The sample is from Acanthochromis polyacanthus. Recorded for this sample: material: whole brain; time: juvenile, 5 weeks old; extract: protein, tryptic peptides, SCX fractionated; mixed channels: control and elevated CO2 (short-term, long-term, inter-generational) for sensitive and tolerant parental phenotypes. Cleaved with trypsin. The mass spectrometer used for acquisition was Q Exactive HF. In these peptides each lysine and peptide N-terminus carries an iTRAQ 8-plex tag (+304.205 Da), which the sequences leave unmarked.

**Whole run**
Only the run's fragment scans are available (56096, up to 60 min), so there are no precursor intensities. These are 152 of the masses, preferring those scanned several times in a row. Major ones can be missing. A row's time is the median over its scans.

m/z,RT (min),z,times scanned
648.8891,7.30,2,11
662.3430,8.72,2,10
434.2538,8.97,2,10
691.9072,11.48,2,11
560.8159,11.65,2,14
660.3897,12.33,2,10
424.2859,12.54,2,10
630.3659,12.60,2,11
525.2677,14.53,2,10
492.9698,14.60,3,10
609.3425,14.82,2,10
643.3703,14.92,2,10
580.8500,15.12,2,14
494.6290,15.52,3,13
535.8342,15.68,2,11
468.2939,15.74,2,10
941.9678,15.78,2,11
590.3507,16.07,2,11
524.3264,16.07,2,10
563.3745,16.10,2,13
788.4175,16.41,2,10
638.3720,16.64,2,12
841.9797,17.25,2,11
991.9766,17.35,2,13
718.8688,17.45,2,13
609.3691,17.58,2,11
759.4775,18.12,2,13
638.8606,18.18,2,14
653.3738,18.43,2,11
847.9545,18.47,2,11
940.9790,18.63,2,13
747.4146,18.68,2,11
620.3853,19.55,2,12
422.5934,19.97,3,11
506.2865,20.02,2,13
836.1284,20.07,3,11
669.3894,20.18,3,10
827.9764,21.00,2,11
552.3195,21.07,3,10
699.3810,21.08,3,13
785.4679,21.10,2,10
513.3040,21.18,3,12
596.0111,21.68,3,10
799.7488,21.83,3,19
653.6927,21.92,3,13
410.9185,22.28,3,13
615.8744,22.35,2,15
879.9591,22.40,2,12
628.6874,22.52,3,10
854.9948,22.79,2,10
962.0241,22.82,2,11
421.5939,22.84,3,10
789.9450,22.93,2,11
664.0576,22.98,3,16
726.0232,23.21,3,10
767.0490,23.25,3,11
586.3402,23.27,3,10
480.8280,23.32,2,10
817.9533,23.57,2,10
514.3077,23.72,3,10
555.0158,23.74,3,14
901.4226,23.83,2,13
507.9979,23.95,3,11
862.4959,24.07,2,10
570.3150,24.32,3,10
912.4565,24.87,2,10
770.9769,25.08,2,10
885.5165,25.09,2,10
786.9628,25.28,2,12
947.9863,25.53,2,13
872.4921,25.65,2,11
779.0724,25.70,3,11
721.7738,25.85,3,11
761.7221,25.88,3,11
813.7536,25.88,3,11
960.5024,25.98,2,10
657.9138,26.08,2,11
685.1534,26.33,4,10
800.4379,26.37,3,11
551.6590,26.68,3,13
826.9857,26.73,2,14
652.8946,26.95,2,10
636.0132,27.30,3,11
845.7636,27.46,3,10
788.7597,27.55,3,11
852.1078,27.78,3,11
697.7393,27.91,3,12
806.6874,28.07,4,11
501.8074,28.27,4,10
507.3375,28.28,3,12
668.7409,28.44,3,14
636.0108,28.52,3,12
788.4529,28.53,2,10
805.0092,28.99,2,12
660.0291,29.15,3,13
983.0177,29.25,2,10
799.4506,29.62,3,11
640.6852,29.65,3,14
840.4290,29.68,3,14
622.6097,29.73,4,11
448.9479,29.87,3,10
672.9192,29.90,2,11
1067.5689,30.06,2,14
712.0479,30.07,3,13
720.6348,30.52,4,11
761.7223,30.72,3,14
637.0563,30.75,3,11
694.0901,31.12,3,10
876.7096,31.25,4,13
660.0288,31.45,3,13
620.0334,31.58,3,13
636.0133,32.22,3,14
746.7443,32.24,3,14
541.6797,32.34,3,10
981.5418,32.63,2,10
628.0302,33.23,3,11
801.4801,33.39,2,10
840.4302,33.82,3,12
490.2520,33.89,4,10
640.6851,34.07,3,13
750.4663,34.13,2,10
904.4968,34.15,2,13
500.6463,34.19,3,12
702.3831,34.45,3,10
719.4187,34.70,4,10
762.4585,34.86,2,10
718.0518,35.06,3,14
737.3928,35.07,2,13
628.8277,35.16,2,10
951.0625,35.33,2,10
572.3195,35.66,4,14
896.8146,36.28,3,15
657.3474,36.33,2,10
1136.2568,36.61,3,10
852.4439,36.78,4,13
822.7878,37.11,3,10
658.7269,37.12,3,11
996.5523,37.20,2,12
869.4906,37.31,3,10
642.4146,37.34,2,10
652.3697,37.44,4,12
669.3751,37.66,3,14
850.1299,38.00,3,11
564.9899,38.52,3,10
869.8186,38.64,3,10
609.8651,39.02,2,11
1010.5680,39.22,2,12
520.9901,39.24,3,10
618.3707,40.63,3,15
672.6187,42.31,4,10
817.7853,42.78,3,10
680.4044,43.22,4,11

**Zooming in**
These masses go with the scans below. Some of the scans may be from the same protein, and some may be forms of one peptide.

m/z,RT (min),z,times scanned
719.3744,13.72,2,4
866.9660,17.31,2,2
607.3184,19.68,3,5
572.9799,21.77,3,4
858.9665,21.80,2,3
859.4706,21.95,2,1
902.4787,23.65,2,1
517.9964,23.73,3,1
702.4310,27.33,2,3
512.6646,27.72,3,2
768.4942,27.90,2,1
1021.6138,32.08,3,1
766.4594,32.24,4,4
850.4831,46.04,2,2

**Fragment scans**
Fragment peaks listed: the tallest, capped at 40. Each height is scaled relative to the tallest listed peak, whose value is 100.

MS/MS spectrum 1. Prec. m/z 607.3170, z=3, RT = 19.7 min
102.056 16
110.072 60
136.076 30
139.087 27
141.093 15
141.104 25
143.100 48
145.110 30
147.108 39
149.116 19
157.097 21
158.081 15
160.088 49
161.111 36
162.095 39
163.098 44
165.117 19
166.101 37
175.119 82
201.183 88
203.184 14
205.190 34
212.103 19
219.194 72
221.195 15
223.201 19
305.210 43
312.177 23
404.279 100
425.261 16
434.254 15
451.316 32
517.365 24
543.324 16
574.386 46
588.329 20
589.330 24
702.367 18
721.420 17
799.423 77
What it could be:
  VLGM[Oxidation]ANDPNYLHR (0.99)
From: Protein phosphatase 2, regulatory subunit A, beta a (A0A3Q1FN29)
Fragment matches: 110.07 = immonium H, 136.08 = immonium Y, 175.12 = y1, 305.21 = cleaved tag, 312.18 = y2, 404.28 = b1, 425.26 = y3, 517.37 = b2, 574.39 = b3, 588.33 = y4, 702.37 = y5, 721.42 = b4, 799.42 = y6

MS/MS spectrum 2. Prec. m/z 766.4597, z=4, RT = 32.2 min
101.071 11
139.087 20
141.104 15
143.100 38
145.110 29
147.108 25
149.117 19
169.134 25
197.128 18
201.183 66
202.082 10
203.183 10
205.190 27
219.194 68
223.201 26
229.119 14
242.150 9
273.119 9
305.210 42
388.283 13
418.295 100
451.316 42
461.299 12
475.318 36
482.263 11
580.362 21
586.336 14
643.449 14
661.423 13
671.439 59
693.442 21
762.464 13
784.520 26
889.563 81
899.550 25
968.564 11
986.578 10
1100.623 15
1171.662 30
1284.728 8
What it could be:
  IGPVLDSNALQTEVKPVLEK (0.99)
From: Protein phosphatase 2, regulatory subunit A, beta a (A0A3Q1FN29)
Fragment matches: 101.07 = immonium Q, 169.13 = int(PV-CO), 197.13 = int(PV), 202.08 = int(SN), 229.12 = int(LD), 242.15 = int(LQ), 273.12 = int(SNA), 305.21 = cleaved tag, 418.30 = b1, 451.32 = y1, 475.32 = b2, 580.36 = y2, 671.44 = b4, 693.44 = y3, 762.46 = int(TEVK), 784.52 = b5, 889.56 = y5, 899.55 = b6, 968.56 = b7-H2O, 986.58 = b7, 1100.62 = b8, 1171.66 = b9, 1284.73 = b10

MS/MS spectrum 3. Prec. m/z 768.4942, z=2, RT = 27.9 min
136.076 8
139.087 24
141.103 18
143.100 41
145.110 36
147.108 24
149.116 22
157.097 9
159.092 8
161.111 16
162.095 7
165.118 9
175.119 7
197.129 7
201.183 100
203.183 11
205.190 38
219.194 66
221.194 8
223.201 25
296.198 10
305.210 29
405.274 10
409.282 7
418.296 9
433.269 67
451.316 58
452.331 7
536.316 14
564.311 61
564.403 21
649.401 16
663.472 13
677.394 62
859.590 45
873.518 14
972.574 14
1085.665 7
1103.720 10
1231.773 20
What it could be:
  QMLPVVLK (0.99)
From: Protein phosphatase 2, regulatory subunit A, beta a (A0A3Q1FN29)
Fragment matches: 197.13 = int(PV), 296.20 = int(PVV), 305.21 = cleaved tag, 405.27 = a1, 409.28 = int(LPVV), 433.27 = b1, 451.32 = y1, 536.32 = a2, 564.31 = b2, 564.40 = y2, 649.40 = a3, 663.47 = y3, 677.39 = b3, 859.59 = y5, 873.52 = b5, 972.57 = b6, 1085.67 = b7, 1103.72 = y7

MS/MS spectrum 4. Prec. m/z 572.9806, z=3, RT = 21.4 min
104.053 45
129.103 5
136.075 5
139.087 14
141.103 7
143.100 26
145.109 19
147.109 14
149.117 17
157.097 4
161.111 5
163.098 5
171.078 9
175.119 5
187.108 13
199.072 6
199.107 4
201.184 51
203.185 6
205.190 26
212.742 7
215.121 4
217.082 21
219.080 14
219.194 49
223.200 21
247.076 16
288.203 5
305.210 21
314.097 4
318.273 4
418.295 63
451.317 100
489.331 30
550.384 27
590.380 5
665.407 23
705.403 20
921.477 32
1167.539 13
What it could be:
  LATDTDMDVK (0.99)
From: Protein phosphatase 2, regulatory subunit A, beta a (A0A3Q1FN29)
Fragment matches: 104.05 = immonium M, 199.07 = int(TD-H2O), 217.08 = int(TD), 219.08 = int(DM-CO), 247.08 = int(DM), 305.21 = cleaved tag, 418.30 = b1, 451.32 = y1, 489.33 = b2, 550.38 = y2, 590.38 = b3, 665.41 = y3, 705.40 = b4, 921.48 = b6, 1167.54 = b8

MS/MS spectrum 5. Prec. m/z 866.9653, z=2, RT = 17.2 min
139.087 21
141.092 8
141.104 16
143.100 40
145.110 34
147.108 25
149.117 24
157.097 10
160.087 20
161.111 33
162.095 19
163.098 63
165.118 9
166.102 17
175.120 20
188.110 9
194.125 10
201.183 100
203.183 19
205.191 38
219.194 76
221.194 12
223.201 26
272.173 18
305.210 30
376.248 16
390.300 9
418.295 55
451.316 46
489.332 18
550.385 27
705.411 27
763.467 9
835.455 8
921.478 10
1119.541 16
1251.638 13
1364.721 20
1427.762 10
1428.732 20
Against scan 4, the neutral mass is about 16.00 Da heavier. Recurring here: scan 4's b1, b2, b4, b6, y1 and y2.
What it could be:
  LATDTDM[Oxidation]DVK (0.99)
From: Protein phosphatase 2, regulatory subunit A, beta a (A0A3Q1FN29)
Fragment matches: 305.21 = cleaved tag, 390.30 = a1, 418.30 = b1, 451.32 = y1, 489.33 = b2, 550.39 = y2, 705.41 = b4, 921.48 = b6, 1119.54 = b8-CH4SO, 1251.64 = y9-CH4SO

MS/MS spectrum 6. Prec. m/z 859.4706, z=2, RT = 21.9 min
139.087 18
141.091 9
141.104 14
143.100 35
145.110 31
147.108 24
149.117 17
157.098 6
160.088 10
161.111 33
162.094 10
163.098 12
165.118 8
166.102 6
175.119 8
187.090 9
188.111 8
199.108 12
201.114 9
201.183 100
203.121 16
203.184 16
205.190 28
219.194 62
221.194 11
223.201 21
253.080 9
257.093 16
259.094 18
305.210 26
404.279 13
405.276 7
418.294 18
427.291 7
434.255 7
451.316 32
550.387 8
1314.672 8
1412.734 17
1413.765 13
What it could be:
  LATDTDMDVK as its M+1 isotope (0.45)
  other (0.55)
From: Protein phosphatase 2, regulatory subunit A, beta a (A0A3Q1FN29), if the peptide is right
Fragment matches: 305.21 = cleaved tag, 418.29 = b1, 451.32 = y1, 550.39 = y2

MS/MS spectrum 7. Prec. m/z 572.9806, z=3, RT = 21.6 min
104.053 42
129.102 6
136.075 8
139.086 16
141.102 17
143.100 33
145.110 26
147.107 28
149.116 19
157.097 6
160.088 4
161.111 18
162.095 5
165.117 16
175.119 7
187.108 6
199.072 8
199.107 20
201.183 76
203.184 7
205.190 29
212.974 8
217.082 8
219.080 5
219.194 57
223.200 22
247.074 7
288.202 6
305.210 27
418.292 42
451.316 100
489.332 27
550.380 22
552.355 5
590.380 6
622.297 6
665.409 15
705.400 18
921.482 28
The same precursor as scan 4 and at about the same time. Shared peaks include scan 4's b1, b2, b3, b4, b6, y1, y2 and y3.
What it could be:
  LATDTDMDVK (0.99)
From: Protein phosphatase 2, regulatory subunit A, beta a (A0A3Q1FN29)
Fragment matches: 104.05 = immonium M, 305.21 = cleaved tag, 418.29 = b1, 451.32 = y1, 489.33 = b2, 550.38 = y2, 590.38 = b3, 665.41 = y3, 705.40 = b4, 921.48 = b6

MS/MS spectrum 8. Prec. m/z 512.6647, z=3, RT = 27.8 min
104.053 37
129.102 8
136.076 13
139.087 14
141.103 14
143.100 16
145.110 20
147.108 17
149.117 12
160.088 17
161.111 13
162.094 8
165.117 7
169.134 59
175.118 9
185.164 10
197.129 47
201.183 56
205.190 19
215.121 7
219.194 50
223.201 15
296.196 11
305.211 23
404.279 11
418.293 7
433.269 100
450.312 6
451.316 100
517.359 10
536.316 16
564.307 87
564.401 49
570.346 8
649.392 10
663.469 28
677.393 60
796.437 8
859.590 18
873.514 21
The same neutral mass as scan 3, in a different charge state and at about the same time. Shared peaks include that scan's b1, b2, b3, b5, y1, y2, y3 and y5.
What it could be:
  QMLPVVLK (0.99)
From: Protein phosphatase 2, regulatory subunit A, beta a (A0A3Q1FN29)
Fragment matches: 104.05 = immonium M, 169.13 = int(PV-CO), 197.13 = int(PV), 296.20 = int(PVV), 305.21 = cleaved tag, 433.27 = b1, 451.32 = y1, 536.32 = a2, 564.31 = b2, 564.40 = y2, 649.39 = a3, 663.47 = y3, 677.39 = b3, 859.59 = y5, 873.51 = b5

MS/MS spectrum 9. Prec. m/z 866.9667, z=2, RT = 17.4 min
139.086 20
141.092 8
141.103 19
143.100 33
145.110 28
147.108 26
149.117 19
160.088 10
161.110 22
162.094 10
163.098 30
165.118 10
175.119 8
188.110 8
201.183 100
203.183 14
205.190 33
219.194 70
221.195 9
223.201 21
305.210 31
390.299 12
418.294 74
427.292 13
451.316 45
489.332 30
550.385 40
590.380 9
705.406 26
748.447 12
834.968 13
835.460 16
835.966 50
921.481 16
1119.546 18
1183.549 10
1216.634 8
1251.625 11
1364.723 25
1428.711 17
The same precursor as scan 5 and at about the same time. Recurring here: that scan's b1, b2, b4, b6, y1 and y2.
What it could be:
  LATDTDM[Oxidation]DVK (0.99)
From: Protein phosphatase 2, regulatory subunit A, beta a (A0A3Q1FN29)
Fragment matches: 305.21 = cleaved tag, 390.30 = a1, 418.29 = b1, 451.32 = y1, 489.33 = b2, 550.39 = y2, 590.38 = b3, 705.41 = b4, 748.45 = y4-CH4SO, 834.97 = prec-CH4SO²⁺, 921.48 = b6, 1119.55 = b8-CH4SO, 1183.55 = b8, 1251.63 = y9-CH4SO

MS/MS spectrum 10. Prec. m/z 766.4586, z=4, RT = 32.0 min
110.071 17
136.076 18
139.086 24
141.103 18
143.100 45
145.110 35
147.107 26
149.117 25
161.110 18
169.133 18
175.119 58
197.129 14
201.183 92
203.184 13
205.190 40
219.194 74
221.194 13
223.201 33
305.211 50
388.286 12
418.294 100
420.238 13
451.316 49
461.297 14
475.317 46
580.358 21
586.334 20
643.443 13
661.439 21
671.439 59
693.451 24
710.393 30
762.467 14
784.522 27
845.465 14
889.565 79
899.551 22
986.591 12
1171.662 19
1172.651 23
Same precursor as scan 2 and at about the same time. The peaks in common include that scan's b5, b6, b7, b9, y1, y2, y3 and y5.
What it could be:
  IGPVLDSNALQTEVKPVLEK (0.99)
From: Protein phosphatase 2, regulatory subunit A, beta a (A0A3Q1FN29)
Fragment matches: 305.21 = cleaved tag, 418.29 = b1, 451.32 = y1, 475.32 = b2, 580.36 = y2, 643.44 = a4, 661.44 = y6²⁺, 671.44 = b4, 693.45 = y3, 762.47 = int(TEVK), 784.52 = b5, 889.57 = y5, 899.55 = b6, 986.59 = b7, 1171.66 = b9

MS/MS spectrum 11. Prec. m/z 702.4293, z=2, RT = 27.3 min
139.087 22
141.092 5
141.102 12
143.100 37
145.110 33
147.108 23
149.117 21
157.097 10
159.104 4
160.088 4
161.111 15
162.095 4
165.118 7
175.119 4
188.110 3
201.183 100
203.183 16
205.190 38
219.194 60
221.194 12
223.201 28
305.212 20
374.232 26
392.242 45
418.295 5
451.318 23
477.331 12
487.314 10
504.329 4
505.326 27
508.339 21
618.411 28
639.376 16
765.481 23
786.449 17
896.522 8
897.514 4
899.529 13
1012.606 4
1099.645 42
What it could be:
  SILFMGK (0.99)
From: Serpin family A member 4 (A0A3Q1EDL3)
Fragment matches: 305.21 = cleaved tag, 392.24 = b1, 451.32 = y1, 477.33 = a2, 487.31 = b2-H2O, 505.33 = b2, 508.34 = y2, 618.41 = b3, 639.38 = y3, 765.48 = b4, 786.45 = y4, 896.52 = b5, 899.53 = y5, 1012.61 = y6

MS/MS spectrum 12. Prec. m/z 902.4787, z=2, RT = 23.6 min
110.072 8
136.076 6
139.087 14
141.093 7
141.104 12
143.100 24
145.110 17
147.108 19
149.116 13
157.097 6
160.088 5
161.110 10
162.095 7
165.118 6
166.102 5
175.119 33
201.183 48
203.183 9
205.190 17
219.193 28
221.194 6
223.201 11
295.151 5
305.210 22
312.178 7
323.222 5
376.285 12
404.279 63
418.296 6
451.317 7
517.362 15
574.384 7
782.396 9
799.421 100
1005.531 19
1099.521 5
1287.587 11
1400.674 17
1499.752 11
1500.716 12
Against scan 1, the neutral mass is about 15.99 Da lighter. Recurring here: that scan's b1, b2, b3, y1, y2 and y6.
What it could be:
  VLGMANDPNYLHR (0.99)
From: Protein phosphatase 2, regulatory subunit A, beta a (A0A3Q1FN29)
Fragment matches: 110.07 = immonium H, 136.08 = immonium Y, 175.12 = y1, 295.15 = y2-NH3, 305.21 = cleaved tag, 312.18 = y2, 376.29 = a1, 404.28 = b1, 517.36 = b2, 574.38 = b3, 782.40 = y6-NH3, 799.42 = y6, 1005.53 = b7, 1099.52 = y9, 1287.59 = y11, 1400.67 = y12

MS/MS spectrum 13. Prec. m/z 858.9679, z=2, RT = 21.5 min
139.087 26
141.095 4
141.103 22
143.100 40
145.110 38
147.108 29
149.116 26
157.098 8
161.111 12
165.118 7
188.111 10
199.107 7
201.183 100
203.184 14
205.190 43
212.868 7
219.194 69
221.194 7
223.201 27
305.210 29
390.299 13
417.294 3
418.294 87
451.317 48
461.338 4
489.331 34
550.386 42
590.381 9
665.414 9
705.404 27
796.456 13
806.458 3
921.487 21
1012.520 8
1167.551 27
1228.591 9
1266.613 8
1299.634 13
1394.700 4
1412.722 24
Same neutral mass as scan 4, at another charge and at about the same time. The peaks in common include that scan's b2, b3, b4, b6, b8, y1, y2 and y3.
What it could be:
  LATDTDMDVK (0.99)
From: Protein phosphatase 2, regulatory subunit A, beta a (A0A3Q1FN29)
Fragment matches: 305.21 = cleaved tag, 390.30 = a1, 418.29 = b1, 451.32 = y1, 461.34 = a2, 489.33 = b2, 550.39 = y2, 590.38 = b3, 665.41 = y3, 705.40 = b4, 796.46 = y4, 806.46 = b5, 921.49 = b6, 1012.52 = y6, 1167.55 = b8, 1228.59 = y8, 1266.61 = b9, 1299.63 = y9

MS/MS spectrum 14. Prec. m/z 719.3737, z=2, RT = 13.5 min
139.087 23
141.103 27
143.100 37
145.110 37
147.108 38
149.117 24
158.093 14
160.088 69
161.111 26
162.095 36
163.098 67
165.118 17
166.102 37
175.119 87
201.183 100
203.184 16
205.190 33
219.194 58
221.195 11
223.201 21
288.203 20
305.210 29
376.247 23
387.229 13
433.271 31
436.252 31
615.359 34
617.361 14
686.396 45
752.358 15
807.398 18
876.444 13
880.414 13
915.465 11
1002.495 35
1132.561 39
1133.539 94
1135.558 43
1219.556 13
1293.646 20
What it could be:
  MSNDQVANVR (0.99)
From: Protein phosphatase 2, regulatory subunit A, beta a (A0A3Q1FN29)
Fragment matches: 158.09 = y1-NH3, 175.12 = y1, 305.21 = cleaved tag, 436.25 = b1, 686.40 = y6, 752.36 = b4, 880.41 = b5, 915.47 = y8, 1002.50 = y9

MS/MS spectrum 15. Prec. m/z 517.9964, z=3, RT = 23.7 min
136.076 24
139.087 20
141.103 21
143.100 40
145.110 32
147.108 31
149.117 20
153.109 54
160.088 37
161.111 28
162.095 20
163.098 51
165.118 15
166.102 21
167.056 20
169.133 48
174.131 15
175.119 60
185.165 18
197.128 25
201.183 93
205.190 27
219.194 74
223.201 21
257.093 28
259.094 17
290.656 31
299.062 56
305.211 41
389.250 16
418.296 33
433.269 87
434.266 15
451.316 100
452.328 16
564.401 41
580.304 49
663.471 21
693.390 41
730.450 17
Compared with scan 3, this peptide measures about 15.99 Da heavier. Shared peaks include scan 3's b1, y1, y2 and y3. Shifted by that mass: that scan's b2 to 580.30, b3 to 693.39.
What it could be:
  QM[Oxidation]LPVVLK (0.99)
From: Protein phosphatase 2, regulatory subunit A, beta a (A0A3Q1FN29)
Fragment matches: 305.21 = cleaved tag, 433.27 = b1, 451.32 = y1, 564.40 = y2, 580.30 = b2, 663.47 = y3, 693.39 = b3

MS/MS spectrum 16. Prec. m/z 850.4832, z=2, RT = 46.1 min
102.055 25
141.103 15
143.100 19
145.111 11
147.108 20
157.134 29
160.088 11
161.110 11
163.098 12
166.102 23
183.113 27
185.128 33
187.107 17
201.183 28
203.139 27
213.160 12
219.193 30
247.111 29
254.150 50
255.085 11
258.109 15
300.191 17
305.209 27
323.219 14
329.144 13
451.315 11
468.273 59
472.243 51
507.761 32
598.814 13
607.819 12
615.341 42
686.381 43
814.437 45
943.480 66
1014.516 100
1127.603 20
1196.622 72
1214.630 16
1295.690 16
What it could be:
  YFAQEAISVLALA (0.99)
From: Protein phosphatase 2, regulatory subunit A, beta a (A0A3Q1FN29)
Fragment matches: 102.06 = immonium E, 185.13 = y2-H2O, 187.11 = int(SV), 203.14 = y2, 213.16 = int(VL), 258.11 = int(QE), 300.19 = int(ISV), 305.21 = cleaved tag, 329.14 = int(AQE), 468.27 = b1, 615.34 = b2, 686.38 = b3, 814.44 = b4, 943.48 = b5, 1014.52 = b6, 1127.60 = b7, 1196.62 = b8-H2O, 1214.63 = b8, 1295.69 = b9-H2O

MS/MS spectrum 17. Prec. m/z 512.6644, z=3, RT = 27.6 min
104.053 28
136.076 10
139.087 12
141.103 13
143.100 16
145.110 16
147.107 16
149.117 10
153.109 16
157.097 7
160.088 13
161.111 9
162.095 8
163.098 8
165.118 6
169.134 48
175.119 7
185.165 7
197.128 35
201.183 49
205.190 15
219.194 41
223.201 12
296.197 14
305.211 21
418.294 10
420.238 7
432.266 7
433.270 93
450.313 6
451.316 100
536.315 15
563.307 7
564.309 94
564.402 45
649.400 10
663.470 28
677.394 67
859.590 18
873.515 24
Same precursor as scan 8 and at about the same time. Shared peaks include scan 8's b1, b2, b3, b5, y1, y2, y3 and y5.
What it could be:
  QMLPVVLK (0.99)
From: Protein phosphatase 2, regulatory subunit A, beta a (A0A3Q1FN29)
Fragment matches: 104.05 = immonium M, 169.13 = int(PV-CO), 197.13 = int(PV), 296.20 = int(PVV), 305.21 = cleaved tag, 433.27 = b1, 451.32 = y1, 536.32 = a2, 564.31 = b2, 564.40 = y2, 649.40 = a3, 663.47 = y3, 677.39 = b3, 859.59 = y5, 873.52 = b5

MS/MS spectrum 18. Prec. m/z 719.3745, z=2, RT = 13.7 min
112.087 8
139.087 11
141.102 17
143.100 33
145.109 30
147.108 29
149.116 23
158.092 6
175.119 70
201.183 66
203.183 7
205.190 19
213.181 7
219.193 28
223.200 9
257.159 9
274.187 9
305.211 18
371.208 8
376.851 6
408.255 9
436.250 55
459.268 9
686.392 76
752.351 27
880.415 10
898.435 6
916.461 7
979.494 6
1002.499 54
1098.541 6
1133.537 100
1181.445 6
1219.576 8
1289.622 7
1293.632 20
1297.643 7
The same precursor as scan 14 and at about the same time. Recurring here: that scan's b1, b4, b5, y1, y6 and y9.
What it could be:
  MSNDQVANVR (0.99)
From: Protein phosphatase 2, regulatory subunit A, beta a (A0A3Q1FN29)
Fragment matches: 112.09 = immonium R-NH3, 158.09 = y1-NH3, 175.12 = y1, 257.16 = y2-NH3, 274.19 = y2, 305.21 = cleaved tag, 371.21 = y3-NH3, 408.26 = a1, 436.25 = b1, 459.27 = y4, 686.39 = y6, 752.35 = b4, 880.42 = b5, 898.44 = y8-NH3, 979.49 = b6, 1002.50 = y9

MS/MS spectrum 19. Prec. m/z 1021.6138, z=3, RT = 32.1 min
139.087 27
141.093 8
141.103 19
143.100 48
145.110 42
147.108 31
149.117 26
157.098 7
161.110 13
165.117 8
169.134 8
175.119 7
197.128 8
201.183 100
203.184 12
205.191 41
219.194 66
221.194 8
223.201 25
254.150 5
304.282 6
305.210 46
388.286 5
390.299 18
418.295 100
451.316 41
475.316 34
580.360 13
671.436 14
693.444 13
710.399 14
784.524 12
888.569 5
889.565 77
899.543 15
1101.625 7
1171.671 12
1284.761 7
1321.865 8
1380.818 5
The same neutral mass as scan 2, in a different charge state and at about the same time. The peaks in common include that scan's b4, b5, b6, b9, y1, y2, y3 and y5.
What it could be:
  IGPVLDSNALQTEVKPVLEK (0.99)
From: Protein phosphatase 2, regulatory subunit A, beta a (A0A3Q1FN29)
Fragment matches: 254.15 = int(GPV), 305.21 = cleaved tag, 390.30 = a1, 418.30 = b1, 451.32 = y1, 475.32 = b2, 580.36 = y2, 671.44 = b4, 693.44 = y3, 784.52 = b5, 889.57 = y5, 899.54 = b6, 1171.67 = b9, 1284.76 = b10, 1321.87 = y6

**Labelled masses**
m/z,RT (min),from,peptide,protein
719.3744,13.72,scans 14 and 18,MSNDQVANVR,"Protein phosphatase 2, regulatory subunit A, beta a (A0A3Q1FN29)"
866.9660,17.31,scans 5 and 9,LATDTDM[Oxidation]DVK,"Protein phosphatase 2, regulatory subunit A, beta a (A0A3Q1FN29)"
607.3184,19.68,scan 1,VLGM[Oxidation]ANDPNYLHR,"Protein phosphatase 2, regulatory subunit A, beta a (A0A3Q1FN29)"
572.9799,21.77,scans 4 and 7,LATDTDMDVK,"Protein phosphatase 2, regulatory subunit A, beta a (A0A3Q1FN29)"
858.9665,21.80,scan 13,LATDTDMDVK,"Protein phosphatase 2, regulatory subunit A, beta a (A0A3Q1FN29)"
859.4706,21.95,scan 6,LATDTDMDVK as its M+1 isotope (only a guess),"Protein phosphatase 2, regulatory subunit A, beta a (A0A3Q1FN29), if the peptide is right"
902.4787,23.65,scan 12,VLGMANDPNYLHR,"Protein phosphatase 2, regulatory subunit A, beta a (A0A3Q1FN29)"
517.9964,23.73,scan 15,QM[Oxidation]LPVVLK,"Protein phosphatase 2, regulatory subunit A, beta a (A0A3Q1FN29)"
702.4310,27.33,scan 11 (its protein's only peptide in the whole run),SILFMGK,Serpin family A member 4 (A0A3Q1EDL3) (rests on one peptide)
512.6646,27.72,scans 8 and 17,QMLPVVLK,"Protein phosphatase 2, regulatory subunit A, beta a (A0A3Q1FN29)"
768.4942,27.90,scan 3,QMLPVVLK,"Protein phosphatase 2, regulatory subunit A, beta a (A0A3Q1FN29)"
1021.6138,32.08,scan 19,IGPVLDSNALQTEVKPVLEK,"Protein phosphatase 2, regulatory subunit A, beta a (A0A3Q1FN29)"
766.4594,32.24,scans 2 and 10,IGPVLDSNALQTEVKPVLEK,"Protein phosphatase 2, regulatory subunit A, beta a (A0A3Q1FN29)"
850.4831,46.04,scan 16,YFAQEAISVLALA,"Protein phosphatase 2, regulatory subunit A, beta a (A0A3Q1FN29)"

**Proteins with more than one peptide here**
- Scans 1, 2, 3, 4, 5, 7, 8, 9, 10, 12, 13, 14, 15, 16, 17, 18 and 19: 6 peptides of Protein phosphatase 2, regulatory subunit A, beta a (A0A3Q1FN29). These scans cover residues 486-498, 520-537 and 547-589 of its 589 residues. Scan 6 may belong here too.